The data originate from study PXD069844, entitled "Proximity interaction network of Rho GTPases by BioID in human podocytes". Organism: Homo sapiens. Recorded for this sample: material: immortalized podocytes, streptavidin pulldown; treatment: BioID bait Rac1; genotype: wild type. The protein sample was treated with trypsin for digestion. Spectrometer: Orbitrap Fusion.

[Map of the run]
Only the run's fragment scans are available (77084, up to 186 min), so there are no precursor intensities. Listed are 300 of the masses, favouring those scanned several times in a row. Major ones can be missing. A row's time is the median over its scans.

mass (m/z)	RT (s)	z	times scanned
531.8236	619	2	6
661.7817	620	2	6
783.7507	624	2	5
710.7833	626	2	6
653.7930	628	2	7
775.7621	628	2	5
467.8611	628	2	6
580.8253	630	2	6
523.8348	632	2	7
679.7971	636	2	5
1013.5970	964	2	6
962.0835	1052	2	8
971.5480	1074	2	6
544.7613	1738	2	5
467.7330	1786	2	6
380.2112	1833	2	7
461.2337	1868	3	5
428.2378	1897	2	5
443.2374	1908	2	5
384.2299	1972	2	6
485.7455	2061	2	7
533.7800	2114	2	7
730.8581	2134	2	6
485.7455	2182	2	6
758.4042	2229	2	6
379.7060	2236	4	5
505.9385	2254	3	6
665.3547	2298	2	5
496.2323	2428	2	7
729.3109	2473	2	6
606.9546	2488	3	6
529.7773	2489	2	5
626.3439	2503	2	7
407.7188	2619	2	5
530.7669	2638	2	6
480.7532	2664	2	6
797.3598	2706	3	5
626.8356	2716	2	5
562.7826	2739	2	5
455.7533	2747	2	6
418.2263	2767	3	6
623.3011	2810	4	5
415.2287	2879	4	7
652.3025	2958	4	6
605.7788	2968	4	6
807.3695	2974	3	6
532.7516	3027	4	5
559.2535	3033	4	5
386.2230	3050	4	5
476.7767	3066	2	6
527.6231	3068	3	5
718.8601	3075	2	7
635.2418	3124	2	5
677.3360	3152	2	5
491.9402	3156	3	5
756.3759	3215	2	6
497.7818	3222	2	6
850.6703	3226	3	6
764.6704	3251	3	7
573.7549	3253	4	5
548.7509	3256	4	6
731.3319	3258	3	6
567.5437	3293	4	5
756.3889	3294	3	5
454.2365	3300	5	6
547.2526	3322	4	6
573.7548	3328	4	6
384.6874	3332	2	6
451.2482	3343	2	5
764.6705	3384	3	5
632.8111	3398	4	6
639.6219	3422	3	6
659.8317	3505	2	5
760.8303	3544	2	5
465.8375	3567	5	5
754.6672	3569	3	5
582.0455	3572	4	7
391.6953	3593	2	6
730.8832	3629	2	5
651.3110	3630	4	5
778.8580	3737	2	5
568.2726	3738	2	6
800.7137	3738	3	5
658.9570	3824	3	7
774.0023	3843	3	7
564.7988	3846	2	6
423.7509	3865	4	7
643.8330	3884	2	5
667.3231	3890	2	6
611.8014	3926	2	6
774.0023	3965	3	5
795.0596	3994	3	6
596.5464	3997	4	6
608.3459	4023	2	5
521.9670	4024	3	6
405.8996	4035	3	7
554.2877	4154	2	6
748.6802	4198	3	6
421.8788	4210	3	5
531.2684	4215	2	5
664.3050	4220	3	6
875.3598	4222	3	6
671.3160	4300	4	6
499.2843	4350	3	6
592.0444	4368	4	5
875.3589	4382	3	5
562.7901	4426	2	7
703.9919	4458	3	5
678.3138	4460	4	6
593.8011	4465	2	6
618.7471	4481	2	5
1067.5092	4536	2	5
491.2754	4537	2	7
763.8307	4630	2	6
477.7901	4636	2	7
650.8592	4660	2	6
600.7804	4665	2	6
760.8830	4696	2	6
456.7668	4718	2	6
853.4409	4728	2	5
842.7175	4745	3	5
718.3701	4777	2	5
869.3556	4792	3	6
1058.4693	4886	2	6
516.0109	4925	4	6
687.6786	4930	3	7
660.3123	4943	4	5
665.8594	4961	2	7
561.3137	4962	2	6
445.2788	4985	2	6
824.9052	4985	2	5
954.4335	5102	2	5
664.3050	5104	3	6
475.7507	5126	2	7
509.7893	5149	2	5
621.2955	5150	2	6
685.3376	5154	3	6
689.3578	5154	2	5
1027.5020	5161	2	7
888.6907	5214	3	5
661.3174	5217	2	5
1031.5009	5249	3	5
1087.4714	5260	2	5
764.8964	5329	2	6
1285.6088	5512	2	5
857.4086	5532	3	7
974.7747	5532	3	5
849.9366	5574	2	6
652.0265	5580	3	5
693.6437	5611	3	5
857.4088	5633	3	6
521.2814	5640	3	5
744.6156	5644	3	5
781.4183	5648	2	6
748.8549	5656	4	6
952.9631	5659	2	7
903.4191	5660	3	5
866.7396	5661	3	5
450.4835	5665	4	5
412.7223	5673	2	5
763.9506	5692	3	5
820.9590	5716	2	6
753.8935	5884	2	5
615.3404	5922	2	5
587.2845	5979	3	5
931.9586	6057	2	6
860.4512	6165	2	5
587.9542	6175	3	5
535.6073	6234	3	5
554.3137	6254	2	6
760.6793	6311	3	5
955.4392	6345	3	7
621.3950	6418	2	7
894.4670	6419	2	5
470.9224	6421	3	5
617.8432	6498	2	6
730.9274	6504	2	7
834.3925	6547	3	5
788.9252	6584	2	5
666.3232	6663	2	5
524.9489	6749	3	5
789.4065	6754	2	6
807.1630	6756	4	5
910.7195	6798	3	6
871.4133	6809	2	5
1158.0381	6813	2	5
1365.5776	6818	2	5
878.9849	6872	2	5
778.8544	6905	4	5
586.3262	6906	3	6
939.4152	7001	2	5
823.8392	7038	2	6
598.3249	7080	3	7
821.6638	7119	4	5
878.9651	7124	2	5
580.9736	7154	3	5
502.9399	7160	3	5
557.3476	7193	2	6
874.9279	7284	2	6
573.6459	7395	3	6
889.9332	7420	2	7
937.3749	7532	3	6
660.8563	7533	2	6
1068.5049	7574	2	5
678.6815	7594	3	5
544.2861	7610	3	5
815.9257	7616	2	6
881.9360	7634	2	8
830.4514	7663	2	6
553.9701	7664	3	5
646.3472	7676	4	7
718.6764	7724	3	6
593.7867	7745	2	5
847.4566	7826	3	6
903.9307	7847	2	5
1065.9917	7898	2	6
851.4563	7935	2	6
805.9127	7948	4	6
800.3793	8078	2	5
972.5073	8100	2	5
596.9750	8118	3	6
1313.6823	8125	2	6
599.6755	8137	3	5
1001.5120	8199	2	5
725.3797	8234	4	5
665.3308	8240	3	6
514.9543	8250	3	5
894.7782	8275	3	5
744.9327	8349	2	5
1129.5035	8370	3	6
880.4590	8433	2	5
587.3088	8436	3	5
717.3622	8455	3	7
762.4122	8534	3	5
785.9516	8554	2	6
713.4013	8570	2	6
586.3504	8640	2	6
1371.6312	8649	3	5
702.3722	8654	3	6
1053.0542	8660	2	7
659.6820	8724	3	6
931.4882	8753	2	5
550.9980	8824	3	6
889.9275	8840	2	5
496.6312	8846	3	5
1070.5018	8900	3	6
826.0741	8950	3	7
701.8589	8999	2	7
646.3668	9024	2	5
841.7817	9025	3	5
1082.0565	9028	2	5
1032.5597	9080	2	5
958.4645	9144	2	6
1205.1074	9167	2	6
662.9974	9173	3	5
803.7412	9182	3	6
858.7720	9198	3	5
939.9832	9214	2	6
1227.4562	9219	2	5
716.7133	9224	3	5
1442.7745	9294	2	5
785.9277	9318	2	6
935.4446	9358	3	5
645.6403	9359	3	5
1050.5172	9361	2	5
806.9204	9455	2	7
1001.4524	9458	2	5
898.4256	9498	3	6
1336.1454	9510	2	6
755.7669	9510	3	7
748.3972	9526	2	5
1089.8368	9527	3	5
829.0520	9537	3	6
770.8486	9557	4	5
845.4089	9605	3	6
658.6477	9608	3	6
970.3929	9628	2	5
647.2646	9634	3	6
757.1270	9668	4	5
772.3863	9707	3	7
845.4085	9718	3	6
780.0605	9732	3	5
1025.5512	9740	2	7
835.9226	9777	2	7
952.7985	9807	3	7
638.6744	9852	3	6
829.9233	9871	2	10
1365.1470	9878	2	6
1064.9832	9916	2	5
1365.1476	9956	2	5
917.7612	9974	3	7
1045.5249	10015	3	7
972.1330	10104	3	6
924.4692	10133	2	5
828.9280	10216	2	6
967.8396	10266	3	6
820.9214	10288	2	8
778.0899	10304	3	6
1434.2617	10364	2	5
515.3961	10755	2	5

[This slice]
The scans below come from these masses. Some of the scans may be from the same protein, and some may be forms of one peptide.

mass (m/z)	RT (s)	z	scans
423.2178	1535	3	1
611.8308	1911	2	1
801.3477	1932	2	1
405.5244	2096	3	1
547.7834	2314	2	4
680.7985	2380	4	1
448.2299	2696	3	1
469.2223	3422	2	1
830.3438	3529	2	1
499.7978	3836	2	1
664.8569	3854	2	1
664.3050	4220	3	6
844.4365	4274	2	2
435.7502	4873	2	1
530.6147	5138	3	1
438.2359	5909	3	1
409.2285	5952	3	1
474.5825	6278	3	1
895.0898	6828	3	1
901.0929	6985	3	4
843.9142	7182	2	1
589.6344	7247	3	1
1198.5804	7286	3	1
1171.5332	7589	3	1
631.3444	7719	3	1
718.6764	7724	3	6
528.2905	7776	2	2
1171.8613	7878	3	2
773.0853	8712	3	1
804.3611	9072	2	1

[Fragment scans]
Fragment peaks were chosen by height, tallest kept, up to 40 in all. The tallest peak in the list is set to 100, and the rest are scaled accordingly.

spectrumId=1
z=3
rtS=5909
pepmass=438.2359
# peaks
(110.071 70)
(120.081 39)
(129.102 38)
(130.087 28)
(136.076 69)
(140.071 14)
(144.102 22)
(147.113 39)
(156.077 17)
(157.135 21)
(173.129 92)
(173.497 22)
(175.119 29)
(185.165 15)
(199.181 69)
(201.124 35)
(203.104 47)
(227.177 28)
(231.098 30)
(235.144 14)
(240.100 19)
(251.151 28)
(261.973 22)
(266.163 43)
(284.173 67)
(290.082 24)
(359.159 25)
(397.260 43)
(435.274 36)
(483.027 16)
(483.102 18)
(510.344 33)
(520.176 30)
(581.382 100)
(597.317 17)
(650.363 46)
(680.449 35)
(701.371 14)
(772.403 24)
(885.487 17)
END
Ranking: {"TEQC[+58.0055]LVALLHK": "secure"}
Protein: Tyrosine-protein kinase BAZ1B (BAZ1B, Q9UIG0)
Matched peaks: 147.113 = y1, 284.173 = y2, 397.260 = y3, 510.344 = y4, 581.382 = y5, 680.449 = y6, 231.098 = b2, 359.159 = b3, 520.176 = b4, 129.102 = y1-18, 130.087 = y1-17, 266.163 = y2-18, 597.317 = y10-18^2, 203.104 = a2, 199.181 = int. LL-28, 227.177 = int. LL, 251.151 = int. LH, 290.082 = int. QC[+58.0055], 435.274 = int. ALLH, 110.071 = immonium H

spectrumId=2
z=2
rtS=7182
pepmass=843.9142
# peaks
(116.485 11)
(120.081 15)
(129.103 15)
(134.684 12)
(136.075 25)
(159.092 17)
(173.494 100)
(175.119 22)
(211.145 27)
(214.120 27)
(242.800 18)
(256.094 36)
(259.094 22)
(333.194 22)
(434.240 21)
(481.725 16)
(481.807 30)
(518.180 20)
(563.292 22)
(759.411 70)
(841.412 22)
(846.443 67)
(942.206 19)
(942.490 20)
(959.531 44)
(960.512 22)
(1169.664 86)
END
Ranking: {"GSEEDPLLSPVETWK": "secure"}
Protein: Rho GTPase-activating protein 5 (ARHGAP5, Q13017)
Matched peaks: 333.194 = y2, 434.240 = y3, 563.292 = y4, 759.411 = y6, 846.443 = y7, 959.531 = y8, 1169.664 = y10, 518.180 = b5, 841.412 = b8, 129.103 = y1-18, 942.490 = y8-17, 256.094 = b3-18, 211.145 = int. PL, 259.094 = int. EE, 159.092 = immonium W

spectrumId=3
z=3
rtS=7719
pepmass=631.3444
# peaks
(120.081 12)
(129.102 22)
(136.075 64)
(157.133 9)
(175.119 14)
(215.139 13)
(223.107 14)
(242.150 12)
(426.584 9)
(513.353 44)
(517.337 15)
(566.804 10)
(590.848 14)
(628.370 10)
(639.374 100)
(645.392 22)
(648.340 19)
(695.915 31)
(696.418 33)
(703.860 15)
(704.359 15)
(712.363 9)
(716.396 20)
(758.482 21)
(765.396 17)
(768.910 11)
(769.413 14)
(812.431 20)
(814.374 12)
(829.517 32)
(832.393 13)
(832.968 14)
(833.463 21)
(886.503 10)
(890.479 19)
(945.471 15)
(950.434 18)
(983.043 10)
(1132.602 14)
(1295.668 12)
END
Ranking: {"LKDFGEC[+58.0055]VIALQASVIK": "probable"}
Protein: Tyrosine-protein kinase BAZ1B (BAZ1B, Q9UIG0)
Matched peaks: 517.337 = y5, 645.392 = y6, 758.482 = y7, 829.517 = y8, 950.434 = b8, 129.102 = y1-18, 215.139 = y4-17^2, 628.370 = y6-17, 120.081 = immonium F

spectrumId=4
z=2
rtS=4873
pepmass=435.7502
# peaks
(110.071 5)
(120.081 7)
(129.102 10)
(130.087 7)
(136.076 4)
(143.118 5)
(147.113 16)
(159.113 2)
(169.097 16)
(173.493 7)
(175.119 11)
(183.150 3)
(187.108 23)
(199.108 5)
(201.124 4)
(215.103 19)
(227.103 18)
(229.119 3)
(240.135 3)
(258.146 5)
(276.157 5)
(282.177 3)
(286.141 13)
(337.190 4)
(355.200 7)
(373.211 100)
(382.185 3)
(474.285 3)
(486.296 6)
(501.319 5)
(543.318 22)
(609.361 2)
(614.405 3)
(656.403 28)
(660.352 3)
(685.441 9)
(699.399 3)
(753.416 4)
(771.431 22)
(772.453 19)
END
Ranking: {"VDLGLPEK": "secure"}
Protein: Lysine-rich nucleolar protein 1 (KNOP1, Q1ED39)
Matched peaks: 147.113 = y1, 276.157 = y2, 373.211 = y3, 486.296 = y4, 543.318 = y5, 656.403 = y6, 771.431 = y7, 215.103 = b2, 129.102 = y1-18, 130.087 = y1-17, 258.146 = y2-18, 355.200 = y3-18, 753.416 = y7-18, 187.108 = a2, 199.108 = int. PE-28, 201.124 = int. DL-28, 227.103 = int. PE, 229.119 = int. DL, 286.141 = int. DLG

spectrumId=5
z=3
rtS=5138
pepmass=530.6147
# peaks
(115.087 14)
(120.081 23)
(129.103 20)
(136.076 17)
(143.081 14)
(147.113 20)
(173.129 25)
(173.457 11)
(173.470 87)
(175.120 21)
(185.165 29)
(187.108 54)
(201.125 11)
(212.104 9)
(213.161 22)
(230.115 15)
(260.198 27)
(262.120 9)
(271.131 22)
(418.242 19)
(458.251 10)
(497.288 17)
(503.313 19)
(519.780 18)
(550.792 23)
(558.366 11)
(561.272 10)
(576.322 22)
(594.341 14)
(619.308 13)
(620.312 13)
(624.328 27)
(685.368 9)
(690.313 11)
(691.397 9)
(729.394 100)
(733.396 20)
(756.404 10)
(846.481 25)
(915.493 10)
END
Ranking: {"AASIFGGAK[+58.0055]PVDTAAR": "favoured"}
Protein: Eukaryotic translation initiation factor 4B (EIF4B, P23588), if the peptide is right
Matched peaks: 175.120 = y1, 418.242 = y4, 729.394 = y7, 915.493 = y8, 458.251 = y8^2, 550.792 = y11^2, 624.328 = y12^2, 143.081 = b2, 230.115 = b3, 212.104 = b3-18, 115.087 = a2, 262.120 = int. FGG, 120.081 = immonium F

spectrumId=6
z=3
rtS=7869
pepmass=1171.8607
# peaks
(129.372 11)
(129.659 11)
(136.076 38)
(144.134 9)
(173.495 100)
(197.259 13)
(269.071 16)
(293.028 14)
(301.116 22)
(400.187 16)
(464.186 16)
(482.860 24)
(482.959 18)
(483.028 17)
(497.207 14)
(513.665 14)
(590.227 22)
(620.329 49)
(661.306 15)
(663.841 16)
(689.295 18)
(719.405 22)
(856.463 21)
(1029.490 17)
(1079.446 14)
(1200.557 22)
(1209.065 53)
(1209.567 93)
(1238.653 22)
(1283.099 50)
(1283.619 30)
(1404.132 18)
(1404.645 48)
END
Ranking: {"GSYNGQVGWFPSN[+0.9840]YVTEEGDSPLGDHVGSLSEK": "uncertain"}
Protein: SH2/SH3 adapter protein NCK1 (NCK1, P16333), if the peptide is right
Matched peaks: 620.329 = y6, 719.405 = y7, 856.463 = y8, 1238.653 = y12, 1209.567 = y23^2, 1283.099 = y24^2, 1404.645 = y26^2, 1200.557 = y23-18^2, 590.227 = b6-17, 689.295 = b7-17, 136.076 = immonium Y

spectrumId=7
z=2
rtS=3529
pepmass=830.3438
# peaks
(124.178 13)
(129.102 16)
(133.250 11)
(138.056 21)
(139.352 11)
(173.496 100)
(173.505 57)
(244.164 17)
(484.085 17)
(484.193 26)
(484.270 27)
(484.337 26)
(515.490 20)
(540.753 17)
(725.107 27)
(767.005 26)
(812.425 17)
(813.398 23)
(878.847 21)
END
Ranking: {"TDSC[+58.0055]SSAQAQYDTPK": "uncertain"}
Protein: Discoidin, CUB and LCCL domain-containing protein 2 (DCBLD2, Q96PD2), if the peptide is right
Matched peaks: 244.164 = y2, 129.102 = y1-18

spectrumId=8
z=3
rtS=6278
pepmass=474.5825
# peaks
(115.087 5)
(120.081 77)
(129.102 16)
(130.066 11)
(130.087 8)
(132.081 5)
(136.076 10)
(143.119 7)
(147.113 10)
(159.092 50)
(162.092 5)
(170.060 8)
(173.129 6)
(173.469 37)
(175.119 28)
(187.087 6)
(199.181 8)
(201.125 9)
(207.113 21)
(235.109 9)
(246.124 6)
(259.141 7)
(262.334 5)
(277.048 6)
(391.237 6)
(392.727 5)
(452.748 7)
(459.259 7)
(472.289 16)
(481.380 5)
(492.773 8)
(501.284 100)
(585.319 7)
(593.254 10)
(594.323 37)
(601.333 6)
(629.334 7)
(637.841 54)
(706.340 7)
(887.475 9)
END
Ranking: {"FSWPFREPVTR": "secure"}
Protein: Tyrosine-protein kinase BAZ1B (BAZ1B, Q9UIG0)
Matched peaks: 175.119 = y1, 472.289 = y4, 601.333 = y5, 501.284 = y8^2, 594.323 = y9^2, 637.841 = y10^2, 235.109 = b2, 259.141 = y2-17, 887.475 = y7-17, 492.773 = y8-17^2, 585.319 = y9-18^2, 629.334 = y10-17^2, 207.113 = a2, 173.129 = int. VT-28, 201.125 = int. VT, 120.081 = immonium F, 159.092 = immonium W

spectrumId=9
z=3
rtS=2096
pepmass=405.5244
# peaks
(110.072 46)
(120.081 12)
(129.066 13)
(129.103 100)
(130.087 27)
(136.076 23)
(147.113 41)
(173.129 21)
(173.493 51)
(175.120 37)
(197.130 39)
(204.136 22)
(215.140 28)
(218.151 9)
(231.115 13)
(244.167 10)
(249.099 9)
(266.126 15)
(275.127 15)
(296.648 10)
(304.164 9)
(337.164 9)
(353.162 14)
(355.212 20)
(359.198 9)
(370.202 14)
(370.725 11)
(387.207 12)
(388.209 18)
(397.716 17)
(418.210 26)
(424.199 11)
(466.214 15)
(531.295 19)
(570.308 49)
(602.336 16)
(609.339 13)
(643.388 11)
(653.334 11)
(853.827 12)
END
Ranking: {"HQAEM[+15.9949]ALNER": "secure"}
Protein: SH2/SH3 adapter protein NCK1 (NCK1, P16333)
Matched peaks: 175.120 = y1, 304.164 = y2, 418.210 = y3, 531.295 = y4, 602.336 = y5, 266.126 = b2, 337.164 = b3, 466.214 = y8-18^2, 249.099 = b2-17, 110.072 = immonium H

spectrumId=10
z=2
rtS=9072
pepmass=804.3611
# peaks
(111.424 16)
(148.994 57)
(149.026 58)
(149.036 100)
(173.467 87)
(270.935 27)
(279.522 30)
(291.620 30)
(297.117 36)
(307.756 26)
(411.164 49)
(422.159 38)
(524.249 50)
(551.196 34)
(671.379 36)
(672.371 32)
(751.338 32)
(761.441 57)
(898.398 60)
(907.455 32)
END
Ranking: {"[-17.0265]-QGQNLWFLC[+58.0055]DSQK": "probable"}
Protein: Tyrosine-protein kinase BAZ1B (BAZ1B, Q9UIG0)
Matched peaks: 751.338 = y6, 898.398 = y7, 297.117 = b3, 411.164 = b4, 524.249 = b5

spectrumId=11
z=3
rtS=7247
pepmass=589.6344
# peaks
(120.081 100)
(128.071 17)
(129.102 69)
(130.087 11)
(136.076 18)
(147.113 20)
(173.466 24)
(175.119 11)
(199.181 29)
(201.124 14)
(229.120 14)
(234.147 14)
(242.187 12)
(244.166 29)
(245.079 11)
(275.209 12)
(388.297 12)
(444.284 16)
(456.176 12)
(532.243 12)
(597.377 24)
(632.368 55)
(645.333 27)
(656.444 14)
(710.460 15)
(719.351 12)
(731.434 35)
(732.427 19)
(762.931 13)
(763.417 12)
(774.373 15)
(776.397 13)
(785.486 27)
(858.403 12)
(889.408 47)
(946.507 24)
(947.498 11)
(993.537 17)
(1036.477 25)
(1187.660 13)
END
Ranking: {"KLC[+58.0055]ELEDFVEDLKK": "secure"}
Protein: Sickle tail protein homolog (KIAA1217, Q5T5P2)
Matched peaks: 147.113 = y1, 275.209 = y2, 388.297 = y3, 632.368 = y5, 731.434 = y6, 993.537 = y8, 242.187 = b2, 532.243 = b4, 645.333 = b5, 774.373 = b6, 889.408 = b7, 1036.477 = b8, 129.102 = y1-18, 130.087 = y1-17, 201.124 = int. VE-28, 229.120 = int. VE, 245.079 = int. ED, 120.081 = immonium F

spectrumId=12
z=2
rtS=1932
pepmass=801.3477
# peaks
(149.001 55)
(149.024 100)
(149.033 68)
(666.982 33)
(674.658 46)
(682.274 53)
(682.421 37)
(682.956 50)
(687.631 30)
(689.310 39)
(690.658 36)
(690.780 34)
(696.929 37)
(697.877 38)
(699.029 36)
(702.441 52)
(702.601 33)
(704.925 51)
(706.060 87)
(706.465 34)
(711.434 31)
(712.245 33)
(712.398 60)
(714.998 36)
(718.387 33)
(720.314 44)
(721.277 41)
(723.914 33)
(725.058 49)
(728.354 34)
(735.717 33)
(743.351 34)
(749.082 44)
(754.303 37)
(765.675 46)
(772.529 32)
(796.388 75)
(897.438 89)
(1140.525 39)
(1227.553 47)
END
Ranking: {"TGSESS[+27.9949]QTGTSTTSSR": "outside chance"}
Protein: Eukaryotic translation initiation factor 4B (EIF4B, P23588), if the peptide is right
Matched peaks: 796.388 = y8, 897.438 = y9, 1140.525 = y11, 1227.553 = y12

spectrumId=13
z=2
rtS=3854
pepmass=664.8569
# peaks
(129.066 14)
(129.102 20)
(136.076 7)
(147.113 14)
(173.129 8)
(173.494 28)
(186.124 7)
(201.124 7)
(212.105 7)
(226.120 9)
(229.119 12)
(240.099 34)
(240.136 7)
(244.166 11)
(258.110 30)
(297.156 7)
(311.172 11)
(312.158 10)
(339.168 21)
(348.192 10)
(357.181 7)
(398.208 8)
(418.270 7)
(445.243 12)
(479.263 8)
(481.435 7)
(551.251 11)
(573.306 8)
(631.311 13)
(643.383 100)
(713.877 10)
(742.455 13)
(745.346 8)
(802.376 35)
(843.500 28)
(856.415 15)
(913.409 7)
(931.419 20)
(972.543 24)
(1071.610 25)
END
Ranking: {"EQVETVPQATVK": "secure"}
Protein: Histone-lysine N-methyltransferase NSD3 (NSD3, Q9BZ95)
Matched peaks: 147.113 = y1, 418.270 = y4, 643.383 = y6, 742.455 = y7, 843.500 = y8, 972.543 = y9, 1071.610 = y10, 258.110 = b2, 357.181 = b3, 129.102 = y1-18, 240.099 = b2-18, 339.168 = b3-18, 173.129 = int. TV-28, 201.124 = int. TV, 226.120 = int. PQ, 229.119 = int. VE, 297.156 = int. PQA, 398.208 = int. PQAT

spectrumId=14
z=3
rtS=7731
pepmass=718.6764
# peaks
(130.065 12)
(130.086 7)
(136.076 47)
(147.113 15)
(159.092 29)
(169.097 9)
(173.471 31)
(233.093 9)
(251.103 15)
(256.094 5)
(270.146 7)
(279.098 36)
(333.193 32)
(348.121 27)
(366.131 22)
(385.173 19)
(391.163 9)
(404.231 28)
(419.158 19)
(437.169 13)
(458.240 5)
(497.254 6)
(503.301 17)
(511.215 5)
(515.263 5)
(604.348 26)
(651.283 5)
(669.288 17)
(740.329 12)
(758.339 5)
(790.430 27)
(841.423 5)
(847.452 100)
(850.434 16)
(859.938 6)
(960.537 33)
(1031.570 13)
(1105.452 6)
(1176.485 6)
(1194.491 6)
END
Ranking: {"YDSAPATDGSGTALGWTVAWK": "secure"}
Protein: Streptavidin (P22629, Streptomyces avidinii), a common contaminant
Matched peaks: 147.113 = y1, 333.193 = y2, 404.231 = y3, 503.301 = y4, 604.348 = y5, 790.430 = y6, 847.452 = y7, 960.537 = y8, 1031.570 = y9, 279.098 = b2, 366.131 = b3, 437.169 = b4, 1194.491 = b13, 130.086 = y1-17, 850.434 = y17-18^2, 348.121 = b3-18, 419.158 = b4-18, 1105.452 = b12-18, 1176.485 = b13-18, 251.103 = a2, 169.097 = int. AP, 270.146 = int. PAT, 385.173 = int. PATD, 458.240 = int. LGWT, 136.076 = immonium Y, 159.092 = immonium W

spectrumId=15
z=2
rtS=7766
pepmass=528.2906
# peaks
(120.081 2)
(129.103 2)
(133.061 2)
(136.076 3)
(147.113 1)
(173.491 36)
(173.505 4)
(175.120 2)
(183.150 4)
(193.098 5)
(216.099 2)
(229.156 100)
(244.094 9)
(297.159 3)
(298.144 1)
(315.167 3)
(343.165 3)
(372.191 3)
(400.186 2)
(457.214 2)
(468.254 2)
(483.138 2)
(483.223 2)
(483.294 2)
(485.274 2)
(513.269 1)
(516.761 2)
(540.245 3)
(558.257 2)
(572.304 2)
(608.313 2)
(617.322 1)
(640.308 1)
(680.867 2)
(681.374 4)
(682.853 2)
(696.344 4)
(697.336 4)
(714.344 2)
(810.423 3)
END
Ranking: {"DQVNTVGIPI": "secure"}
Protein: Ephrin type-A receptor 2 (EPHA2, P29317)
Matched peaks: 229.156 = y2, 244.094 = b2, 343.165 = b3, 457.214 = b4, 558.257 = b5, 714.344 = b7, 540.245 = b5-18, 640.308 = b6-17, 696.344 = b7-18, 216.099 = a2, 315.167 = a3, 372.191 = int. NTVG

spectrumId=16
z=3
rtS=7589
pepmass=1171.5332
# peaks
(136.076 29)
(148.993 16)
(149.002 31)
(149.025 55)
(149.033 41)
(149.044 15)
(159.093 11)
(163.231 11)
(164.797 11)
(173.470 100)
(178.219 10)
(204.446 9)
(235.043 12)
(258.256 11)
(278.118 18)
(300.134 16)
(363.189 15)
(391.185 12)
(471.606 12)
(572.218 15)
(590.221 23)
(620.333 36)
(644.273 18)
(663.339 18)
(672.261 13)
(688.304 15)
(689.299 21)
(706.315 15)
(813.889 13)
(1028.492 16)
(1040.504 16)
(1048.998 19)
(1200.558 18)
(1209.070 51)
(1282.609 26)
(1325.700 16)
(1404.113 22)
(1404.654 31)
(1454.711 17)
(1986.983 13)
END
Ranking: {"GSYNGQVGWFPSNYVTEEGDSPLGDHVGSLSEK": "probable"}
Protein: SH2/SH3 adapter protein NCK1 (NCK1, P16333)
Matched peaks: 363.189 = y3, 620.333 = y6, 1028.492 = y10, 663.339 = y13^2, 813.889 = y16^2, 1209.070 = y23^2, 1282.609 = y24^2, 706.315 = b7, 1200.558 = y23-17^2, 590.221 = b6-17, 688.304 = b7-18, 689.299 = b7-17, 136.076 = immonium Y, 159.093 = immonium W

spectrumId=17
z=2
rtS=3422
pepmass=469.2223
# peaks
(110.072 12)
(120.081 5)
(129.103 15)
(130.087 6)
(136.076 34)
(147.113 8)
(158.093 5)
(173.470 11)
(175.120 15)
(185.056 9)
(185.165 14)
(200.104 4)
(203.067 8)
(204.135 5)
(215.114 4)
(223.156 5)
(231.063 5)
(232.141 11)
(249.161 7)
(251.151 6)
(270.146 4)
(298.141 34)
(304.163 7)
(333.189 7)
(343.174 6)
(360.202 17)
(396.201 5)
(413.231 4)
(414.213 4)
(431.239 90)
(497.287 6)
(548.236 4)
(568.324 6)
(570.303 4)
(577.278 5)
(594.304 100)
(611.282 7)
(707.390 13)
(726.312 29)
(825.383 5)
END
Ranking: {"[+27.9949]-DSLYAQGR": "probable"}
Protein: Ribosomal protein eL42-like (RPL36AL, Q969Q0)
Matched peaks: 175.120 = y1, 232.141 = y2, 360.202 = y3, 431.239 = y4, 594.304 = y5, 707.390 = y6, 231.063 = b2, 158.093 = y1-17, 215.114 = y2-17, 343.174 = y3-17, 413.231 = y4-18, 414.213 = y4-17, 577.278 = y5-17, 203.067 = a2, 200.104 = int. AQ, 136.076 = immonium Y

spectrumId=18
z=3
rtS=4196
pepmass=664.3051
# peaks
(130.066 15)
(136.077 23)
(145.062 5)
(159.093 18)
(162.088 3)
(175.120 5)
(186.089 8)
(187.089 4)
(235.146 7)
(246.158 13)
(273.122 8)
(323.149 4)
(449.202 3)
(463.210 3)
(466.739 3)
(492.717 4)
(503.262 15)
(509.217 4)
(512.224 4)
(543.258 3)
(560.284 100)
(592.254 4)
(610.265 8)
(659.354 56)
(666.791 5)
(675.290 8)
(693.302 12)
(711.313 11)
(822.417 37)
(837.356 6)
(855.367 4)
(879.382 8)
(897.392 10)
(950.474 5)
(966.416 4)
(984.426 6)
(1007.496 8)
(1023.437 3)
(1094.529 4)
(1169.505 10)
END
Ranking: {"NAHS[+27.9949]ATTWSGQYVGGAEAR": "favoured", "NAHSAT[+27.9949]TWSGQYVGGAEAR": "outside chance"}
Positional isomers that this scan does not fully resolve.
Protein: Streptavidin (P22629, Streptomyces avidinii), a common contaminant
Matched peaks for the leading candidate: 175.120 = y1, 246.158 = y2, 503.262 = y5, 560.284 = y6, 659.354 = y7, 822.417 = y8, 950.474 = y9, 1007.496 = y10, 1094.529 = y11, 186.089 = b2, 323.149 = b3, 509.217 = b5, 610.265 = b6, 711.313 = b7, 897.392 = b8, 449.202 = b8^2, 984.426 = b9, 492.717 = b9^2, 1169.505 = b11, 666.791 = b12^2, 543.258 = y6-17, 466.739 = y9-18^2, 592.254 = b6-18, 693.302 = b7-18, 879.382 = b8-18, 966.416 = b9-18, 1023.437 = b10-18, 512.224 = b10-18^2, 145.062 = int. SG, 273.122 = int. SGQ, 136.077 = immonium Y, 159.093 = immonium W

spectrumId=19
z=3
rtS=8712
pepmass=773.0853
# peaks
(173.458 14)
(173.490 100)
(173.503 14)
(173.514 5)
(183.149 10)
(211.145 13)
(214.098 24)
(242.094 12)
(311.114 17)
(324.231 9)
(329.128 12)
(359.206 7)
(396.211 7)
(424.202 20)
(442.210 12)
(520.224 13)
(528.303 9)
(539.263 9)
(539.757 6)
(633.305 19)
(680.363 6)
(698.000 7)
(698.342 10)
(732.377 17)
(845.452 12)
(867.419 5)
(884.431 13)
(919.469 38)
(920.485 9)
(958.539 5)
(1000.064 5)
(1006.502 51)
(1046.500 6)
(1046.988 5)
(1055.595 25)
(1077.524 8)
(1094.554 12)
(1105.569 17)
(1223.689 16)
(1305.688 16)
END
Ranking: {"EHAFQITGPLPAPLLVLC[+58.0055]PSR": "probable"}
Protein: Pleckstrin homology domain-containing family N member 1 (PLEKHN1, Q494U1)
Matched peaks: 359.206 = y3, 520.224 = y4, 633.305 = y5, 732.377 = y6, 845.452 = y7, 958.539 = y8, 1055.595 = y9, 528.303 = y9^2, 1223.689 = y11, 884.431 = b8, 1094.554 = b10, 680.363 = b13^2, 324.231 = int. PLL

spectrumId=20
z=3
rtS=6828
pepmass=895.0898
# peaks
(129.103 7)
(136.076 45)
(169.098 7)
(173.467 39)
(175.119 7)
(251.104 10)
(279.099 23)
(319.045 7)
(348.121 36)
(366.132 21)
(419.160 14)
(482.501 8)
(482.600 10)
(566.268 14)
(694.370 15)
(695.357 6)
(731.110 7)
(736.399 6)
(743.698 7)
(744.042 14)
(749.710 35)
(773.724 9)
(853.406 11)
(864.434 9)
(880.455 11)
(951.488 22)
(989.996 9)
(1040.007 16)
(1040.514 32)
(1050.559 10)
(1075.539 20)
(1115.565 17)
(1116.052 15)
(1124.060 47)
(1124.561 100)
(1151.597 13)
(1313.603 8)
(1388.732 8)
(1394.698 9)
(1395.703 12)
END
Ranking: {"YDSAPATD[-18.0106]GSGTALGWTVAWKNNYR": "outside chance", "YDSAPAT[-18.0106]DGSGTALGWTVAWKNNYR": "outside chance", "YDSAPATDGSGT[-18.0106]ALGWTVAWKNNYR": "outside chance", "YDSAPATDGS[-18.0106]GTALGWTVAWKNNYR": "outside chance"}
Positional isomers that this scan does not fully resolve.
Protein: Streptavidin (P22629, Streptomyces avidinii), a common contaminant
Matched peaks for the leading candidate: 175.119 = y1, 566.268 = y4, 694.370 = y5, 880.455 = y6, 951.488 = y7, 1050.559 = y8, 1151.597 = y9, 1394.698 = y11, 1040.007 = y19^2, 1075.539 = y20^2, 1124.060 = y21^2, 279.099 = b2, 366.132 = b3, 1115.565 = y21-17^2, 348.121 = b3-18, 419.160 = b4-18, 251.104 = a2, 169.098 = int. AP, 136.076 = immonium Y, 1040.514 = y19^2 iso1, 1124.561 = y21^2 iso1, 1395.703 = y11 iso1

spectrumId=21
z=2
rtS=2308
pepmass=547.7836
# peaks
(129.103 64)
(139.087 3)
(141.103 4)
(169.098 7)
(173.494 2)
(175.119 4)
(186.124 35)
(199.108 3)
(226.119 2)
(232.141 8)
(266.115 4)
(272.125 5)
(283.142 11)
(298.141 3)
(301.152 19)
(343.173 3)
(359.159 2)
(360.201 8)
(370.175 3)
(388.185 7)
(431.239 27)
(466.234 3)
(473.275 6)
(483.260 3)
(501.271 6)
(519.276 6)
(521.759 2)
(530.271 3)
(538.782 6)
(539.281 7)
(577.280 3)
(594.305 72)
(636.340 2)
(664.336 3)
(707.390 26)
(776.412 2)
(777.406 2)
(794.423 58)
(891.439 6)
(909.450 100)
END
Against scan 17, this peptide measures about 157.12 Da heavier. Shared peaks include that scan's y1, y2, y3, y4, y5 and y6. Moved by the same mass: that scan's b2 to 388.185 (b4 here).
Ranking: {"GKDSLYAQGR": "secure"}
Protein: Ribosomal protein eL42-like (RPL36AL, Q969Q0)
Matched peaks: 175.119 = y1, 232.141 = y2, 360.201 = y3, 431.239 = y4, 594.305 = y5, 707.390 = y6, 794.423 = y7, 909.450 = y8, 519.276 = y9^2, 186.124 = b2, 301.152 = b3, 388.185 = b4, 501.271 = b5, 664.336 = b6, 343.173 = y3-17, 577.280 = y5-17, 776.412 = y7-18, 891.439 = y8-18, 169.098 = b2-17, 283.142 = b3-18, 370.175 = b4-18, 483.260 = b5-18, 473.275 = a5, 636.340 = a6, 538.782 = p-18^2, 539.281 = p-18^2 iso1

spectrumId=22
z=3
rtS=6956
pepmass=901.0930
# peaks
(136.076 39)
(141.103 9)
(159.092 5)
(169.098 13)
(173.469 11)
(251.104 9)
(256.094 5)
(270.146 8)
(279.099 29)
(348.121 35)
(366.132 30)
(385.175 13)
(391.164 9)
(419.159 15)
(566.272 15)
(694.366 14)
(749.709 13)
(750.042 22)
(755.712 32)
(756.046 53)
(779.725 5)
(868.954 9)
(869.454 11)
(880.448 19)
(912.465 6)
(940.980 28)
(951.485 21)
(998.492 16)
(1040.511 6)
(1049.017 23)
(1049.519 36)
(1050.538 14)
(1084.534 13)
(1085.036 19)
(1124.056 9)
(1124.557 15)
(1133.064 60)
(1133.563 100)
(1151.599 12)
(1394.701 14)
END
Against scan 14, this peptide measures about 547.25 Da heavier. The peaks in common include that scan's b2 and b3. Moved by the same mass: scan 14's y1 to 694.366 (y5 here), y2 to 880.448 (y6 here), y3 to 951.485 (y7 here), y5 to 1151.599 (y9 here), y7 to 1394.701 (y11 here).
Ranking: {"YDSAPATDGSGTALGWTVAWKNNYR": "secure"}
Protein: Streptavidin (P22629, Streptomyces avidinii), a common contaminant
Matched peaks: 566.272 = y4, 694.366 = y5, 880.448 = y6, 951.485 = y7, 1151.599 = y9, 1394.701 = y11, 868.954 = y15^2, 912.465 = y16^2, 940.980 = y17^2, 998.492 = y18^2, 1049.017 = y19^2, 1084.534 = y20^2, 1133.064 = y21^2, 279.099 = b2, 366.132 = b3, 1040.511 = y19-17^2, 1124.056 = y21-18^2, 1124.557 = y21-17^2, 348.121 = b3-18, 419.159 = b4-18, 251.104 = a2, 141.103 = int. AP-28, 169.098 = int. AP, 270.146 = int. PAT, 385.175 = int. PATD, 136.076 = immonium Y, 159.092 = immonium W, 869.454 = y15^2 iso1, 1049.519 = y19^2 iso1, 1085.036 = y20^2 iso1, 1133.563 = y21^2 iso1

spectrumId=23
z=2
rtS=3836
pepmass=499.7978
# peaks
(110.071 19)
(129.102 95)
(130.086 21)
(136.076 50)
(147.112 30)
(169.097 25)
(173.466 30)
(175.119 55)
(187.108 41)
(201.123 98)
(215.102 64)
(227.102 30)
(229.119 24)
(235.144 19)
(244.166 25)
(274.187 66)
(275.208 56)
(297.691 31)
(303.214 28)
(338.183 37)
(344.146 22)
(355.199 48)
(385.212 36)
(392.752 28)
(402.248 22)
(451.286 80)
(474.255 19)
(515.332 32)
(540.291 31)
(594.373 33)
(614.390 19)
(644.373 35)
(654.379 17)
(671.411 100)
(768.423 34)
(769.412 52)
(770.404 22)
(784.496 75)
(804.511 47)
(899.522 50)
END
Compared with scan 4, the neutral mass is about 128.10 Da heavier. Recurring here: that scan's b2 and y1. Shifted by that mass: scan 4's y4 to 614.390 (y5 here), y5 to 671.411 (y6 here), y6 to 784.496 (y7 here), y7 to 899.522 (y8 here).
Ranking: {"VDLGLPEKK": "secure"}
Protein: Lysine-rich nucleolar protein 1 (KNOP1, Q1ED39)
Matched peaks: 147.112 = y1, 275.208 = y2, 614.390 = y5, 671.411 = y6, 784.496 = y7, 392.752 = y7^2, 899.522 = y8, 215.102 = b2, 385.212 = b4, 129.102 = y1-18, 130.086 = y1-17, 654.379 = y6-17, 187.108 = a2, 355.199 = int. PEK

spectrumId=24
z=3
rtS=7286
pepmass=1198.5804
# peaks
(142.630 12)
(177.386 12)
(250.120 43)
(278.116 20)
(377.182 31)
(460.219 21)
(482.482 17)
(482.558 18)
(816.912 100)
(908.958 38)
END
Ranking: {"NYVTVM[+15.9949]QNNPLTSGLEPSPPQC[+58.0055]DYIRPSLTGK": "uncertain"}
Protein: SH2/SH3 adapter protein NCK1 (NCK1, P16333), if the peptide is right
Matched peaks: 816.912 = y14^2, 908.958 = y16^2, 278.116 = b2, 377.182 = b3, 460.219 = b4-18, 250.120 = a2

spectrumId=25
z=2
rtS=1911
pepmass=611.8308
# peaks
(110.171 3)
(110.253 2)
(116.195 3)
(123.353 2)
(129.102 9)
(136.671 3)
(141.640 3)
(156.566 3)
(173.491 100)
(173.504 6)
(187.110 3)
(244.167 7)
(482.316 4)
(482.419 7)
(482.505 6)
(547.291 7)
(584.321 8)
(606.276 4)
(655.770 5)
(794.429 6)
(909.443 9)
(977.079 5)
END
Ranking: {"KGKDSLYAQGR": "uncertain"}
Protein: Ribosomal protein eL42-like (RPL36AL, Q969Q0), if the peptide is right
Matched peaks: 794.429 = y7, 909.443 = y8

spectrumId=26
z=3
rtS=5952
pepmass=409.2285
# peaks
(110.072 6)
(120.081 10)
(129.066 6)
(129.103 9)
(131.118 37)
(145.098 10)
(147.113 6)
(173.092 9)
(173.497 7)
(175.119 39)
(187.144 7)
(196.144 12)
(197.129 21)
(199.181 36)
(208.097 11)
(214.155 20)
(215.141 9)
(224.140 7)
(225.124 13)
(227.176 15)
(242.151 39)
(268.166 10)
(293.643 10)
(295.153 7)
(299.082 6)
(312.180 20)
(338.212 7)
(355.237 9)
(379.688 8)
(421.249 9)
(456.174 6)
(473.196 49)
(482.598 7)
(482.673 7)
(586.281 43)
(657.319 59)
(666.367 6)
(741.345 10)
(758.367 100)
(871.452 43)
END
Ranking: {"LQILTALC[+58.0055]HR": "secure"}
Protein: Tyrosine-protein kinase BAZ1B (BAZ1B, Q9UIG0)
Matched peaks: 175.119 = y1, 312.180 = y2, 473.196 = y3, 586.281 = y4, 293.643 = y4^2, 657.319 = y5, 758.367 = y6, 379.688 = y6^2, 871.452 = y7, 242.151 = b2, 355.237 = b3, 295.153 = y2-17, 456.174 = y3-17, 741.345 = y6-17, 224.140 = b2-18, 225.124 = b2-17, 338.212 = b3-17, 214.155 = a2, 145.098 = int. TA-28, 173.092 = int. TA, 187.144 = int. LT-28, 197.129 = int. LT-18, 199.181 = int. IL-28, 215.141 = int. LT, 227.176 = int. IL, 299.082 = int. C[+58.0055]H, 110.072 = immonium H

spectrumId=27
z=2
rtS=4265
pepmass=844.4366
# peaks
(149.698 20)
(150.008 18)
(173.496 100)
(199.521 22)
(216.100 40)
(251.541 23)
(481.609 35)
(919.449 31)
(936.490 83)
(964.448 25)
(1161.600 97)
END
Ranking: {"TNPTIGPAPPPQGPTDK": "uncertain"}
Protein: SLIT-ROBO Rho GTPase-activating protein 1 (SRGAP1, Q7Z6B7), if the peptide is right
Matched peaks: 936.490 = y9, 1161.600 = y12, 216.100 = b2, 919.449 = y9-17

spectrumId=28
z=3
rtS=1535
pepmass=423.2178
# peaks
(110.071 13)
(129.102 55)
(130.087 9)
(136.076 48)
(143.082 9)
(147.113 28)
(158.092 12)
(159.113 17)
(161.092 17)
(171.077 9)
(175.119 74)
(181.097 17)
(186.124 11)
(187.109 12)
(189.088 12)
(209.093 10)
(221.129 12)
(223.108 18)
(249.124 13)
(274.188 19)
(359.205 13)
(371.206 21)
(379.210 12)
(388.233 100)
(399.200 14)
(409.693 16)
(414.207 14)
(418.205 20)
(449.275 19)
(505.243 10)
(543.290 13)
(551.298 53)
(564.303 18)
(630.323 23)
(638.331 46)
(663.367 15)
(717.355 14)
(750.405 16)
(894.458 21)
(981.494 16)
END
Ranking: {"KKGDSNSYNVR": "secure"}
Protein: Ephrin type-A receptor 2 (EPHA2, P29317)
Matched peaks: 175.119 = y1, 274.188 = y2, 388.233 = y3, 551.298 = y4, 638.331 = y5, 129.102 = b2^2, 630.323 = b6, 717.355 = b7, 158.092 = y1-17, 371.206 = y3-17, 186.124 = int. KG, 136.076 = immonium Y

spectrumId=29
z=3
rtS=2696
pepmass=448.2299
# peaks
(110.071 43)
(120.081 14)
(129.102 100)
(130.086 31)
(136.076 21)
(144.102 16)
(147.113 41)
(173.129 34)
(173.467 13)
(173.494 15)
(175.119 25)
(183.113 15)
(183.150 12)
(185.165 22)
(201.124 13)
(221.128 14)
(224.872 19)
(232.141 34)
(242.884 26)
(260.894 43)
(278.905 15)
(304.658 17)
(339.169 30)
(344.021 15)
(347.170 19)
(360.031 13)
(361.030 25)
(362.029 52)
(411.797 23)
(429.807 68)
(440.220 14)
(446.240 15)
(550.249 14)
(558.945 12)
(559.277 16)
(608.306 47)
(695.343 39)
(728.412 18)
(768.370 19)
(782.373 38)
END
Ranking: no reliable match

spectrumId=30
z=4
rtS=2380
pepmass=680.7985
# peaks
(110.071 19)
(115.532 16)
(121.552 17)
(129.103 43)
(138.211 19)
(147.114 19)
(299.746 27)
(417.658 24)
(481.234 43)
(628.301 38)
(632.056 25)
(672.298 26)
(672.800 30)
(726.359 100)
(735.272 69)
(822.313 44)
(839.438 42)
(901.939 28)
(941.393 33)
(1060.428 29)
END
Ranking: {"KSDGAC[+58.0055]DSPSSDKENSSQIAQDHQK": "uncertain"}
Protein: Tyrosine-protein kinase BAZ1B (BAZ1B, Q9UIG0), if the peptide is right
Matched peaks: 147.114 = y1, 726.359 = y6, 839.438 = y7, 628.301 = y11^2, 735.272 = b7, 822.313 = b8, 941.393 = b18^2, 129.103 = y1-18, 110.071 = immonium H

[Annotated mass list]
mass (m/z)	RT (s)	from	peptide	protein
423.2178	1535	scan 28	KKGDSNSYNVR	EPHA2
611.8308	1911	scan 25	KGKDSLYAQGR (uncertain)	RPL36AL, if the peptide is right
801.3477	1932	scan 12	TGSESS[+27.9949]QTGTSTTSSR (only a guess)	EIF4B, if the peptide is right
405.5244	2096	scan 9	HQAEM[+15.9949]ALNER	NCK1
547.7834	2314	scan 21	GKDSLYAQGR	RPL36AL
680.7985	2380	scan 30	KSDGAC[+58.0055]DSPSSDKENSSQIAQDHQK (uncertain)	BAZ1B, if the peptide is right
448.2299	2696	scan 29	unknown	-
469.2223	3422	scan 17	[+27.9949]-DSLYAQGR	RPL36AL
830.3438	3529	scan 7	TDSC[+58.0055]SSAQAQYDTPK (uncertain)	DCBLD2, if the peptide is right
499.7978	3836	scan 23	VDLGLPEKK	KNOP1
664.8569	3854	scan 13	EQVETVPQATVK	NSD3
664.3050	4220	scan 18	NAHS[+27.9949]ATTWSGQYVGGAEAR (site uncertain)	Streptavidin (P22629) of Streptomyces avidinii, a contaminant
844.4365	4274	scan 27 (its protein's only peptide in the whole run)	TNPTIGPAPPPQGPTDK (uncertain)	SRGAP1, if the peptide is right (rests on one peptide)
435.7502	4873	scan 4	VDLGLPEK	KNOP1
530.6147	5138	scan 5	AASIFGGAK[+58.0055]PVDTAAR (uncertain)	EIF4B, if the peptide is right
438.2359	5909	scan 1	TEQC[+58.0055]LVALLHK	BAZ1B
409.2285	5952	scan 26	LQILTALC[+58.0055]HR	BAZ1B
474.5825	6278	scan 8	FSWPFREPVTR	BAZ1B
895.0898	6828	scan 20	YDSAPATD[-18.0106]GSGTALGWTVAWKNNYR (site uncertain)	Streptavidin (P22629) of Streptomyces avidinii, a contaminant
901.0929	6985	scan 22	YDSAPATDGSGTALGWTVAWKNNYR	Streptavidin (P22629) of Streptomyces avidinii, a contaminant
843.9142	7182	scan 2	GSEEDPLLSPVETWK	ARHGAP5
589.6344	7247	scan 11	KLC[+58.0055]ELEDFVEDLKK	KIAA1217
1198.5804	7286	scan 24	NYVTVM[+15.9949]QNNPLTSGLEPSPPQC[+58.0055]DYIRPSLTGK (uncertain)	NCK1, if the peptide is right
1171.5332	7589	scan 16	GSYNGQVGWFPSNYVTEEGDSPLGDHVGSLSEK	NCK1
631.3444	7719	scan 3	LKDFGEC[+58.0055]VIALQASVIK	BAZ1B
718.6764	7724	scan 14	YDSAPATDGSGTALGWTVAWK	Streptavidin (P22629) of Streptomyces avidinii, a contaminant
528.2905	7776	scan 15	DQVNTVGIPI	EPHA2
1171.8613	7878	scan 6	GSYNGQVGWFPSN[+0.9840]YVTEEGDSPLGDHVGSLSEK (only a guess)	NCK1, if the peptide is right
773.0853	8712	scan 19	EHAFQITGPLPAPLLVLC[+58.0055]PSR	PLEKHN1
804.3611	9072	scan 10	[-17.0265]-QGQNLWFLC[+58.0055]DSQK	BAZ1B

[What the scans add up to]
- Scans 1, 3, 8, 10 and 26: 5 peptides of Tyrosine-protein kinase BAZ1B (BAZ1B, Q9UIG0). These scans cover residues 746-755, 986-998, 1090-1106, 1360-1370 and 1432-1442 of its 1483 residues. Scan 30 may belong here too.
- Scans 4 and 23: 2 peptides of Lysine-rich nucleolar protein 1 (KNOP1, Q1ED39). These scans cover residues 8-16 of its 458 residues.
- Scans 9 and 16: 2 peptides of SH2/SH3 adapter protein NCK1 (NCK1, P16333). These scans cover residues 146-178 and 290-299 of its 377 residues. Scans 6 and 24 may belong here too.
- Scans 14, 18, 20 and 22: 3 peptides of Streptavidin (P22629, Streptomyces avidinii), a common contaminant. These scans cover residues 84-127 of its 183 residues.
- Scans 15 and 28: 2 peptides of Ephrin type-A receptor 2 (EPHA2, P29317). These scans cover residues 475-485 and 967-976 of its 976 residues.
- Scans 17 and 21: 2 peptides of Ribosomal protein eL42-like (RPL36AL, Q969Q0). These scans cover residues 29-38 of its 106 residues. Scan 25 may belong here too.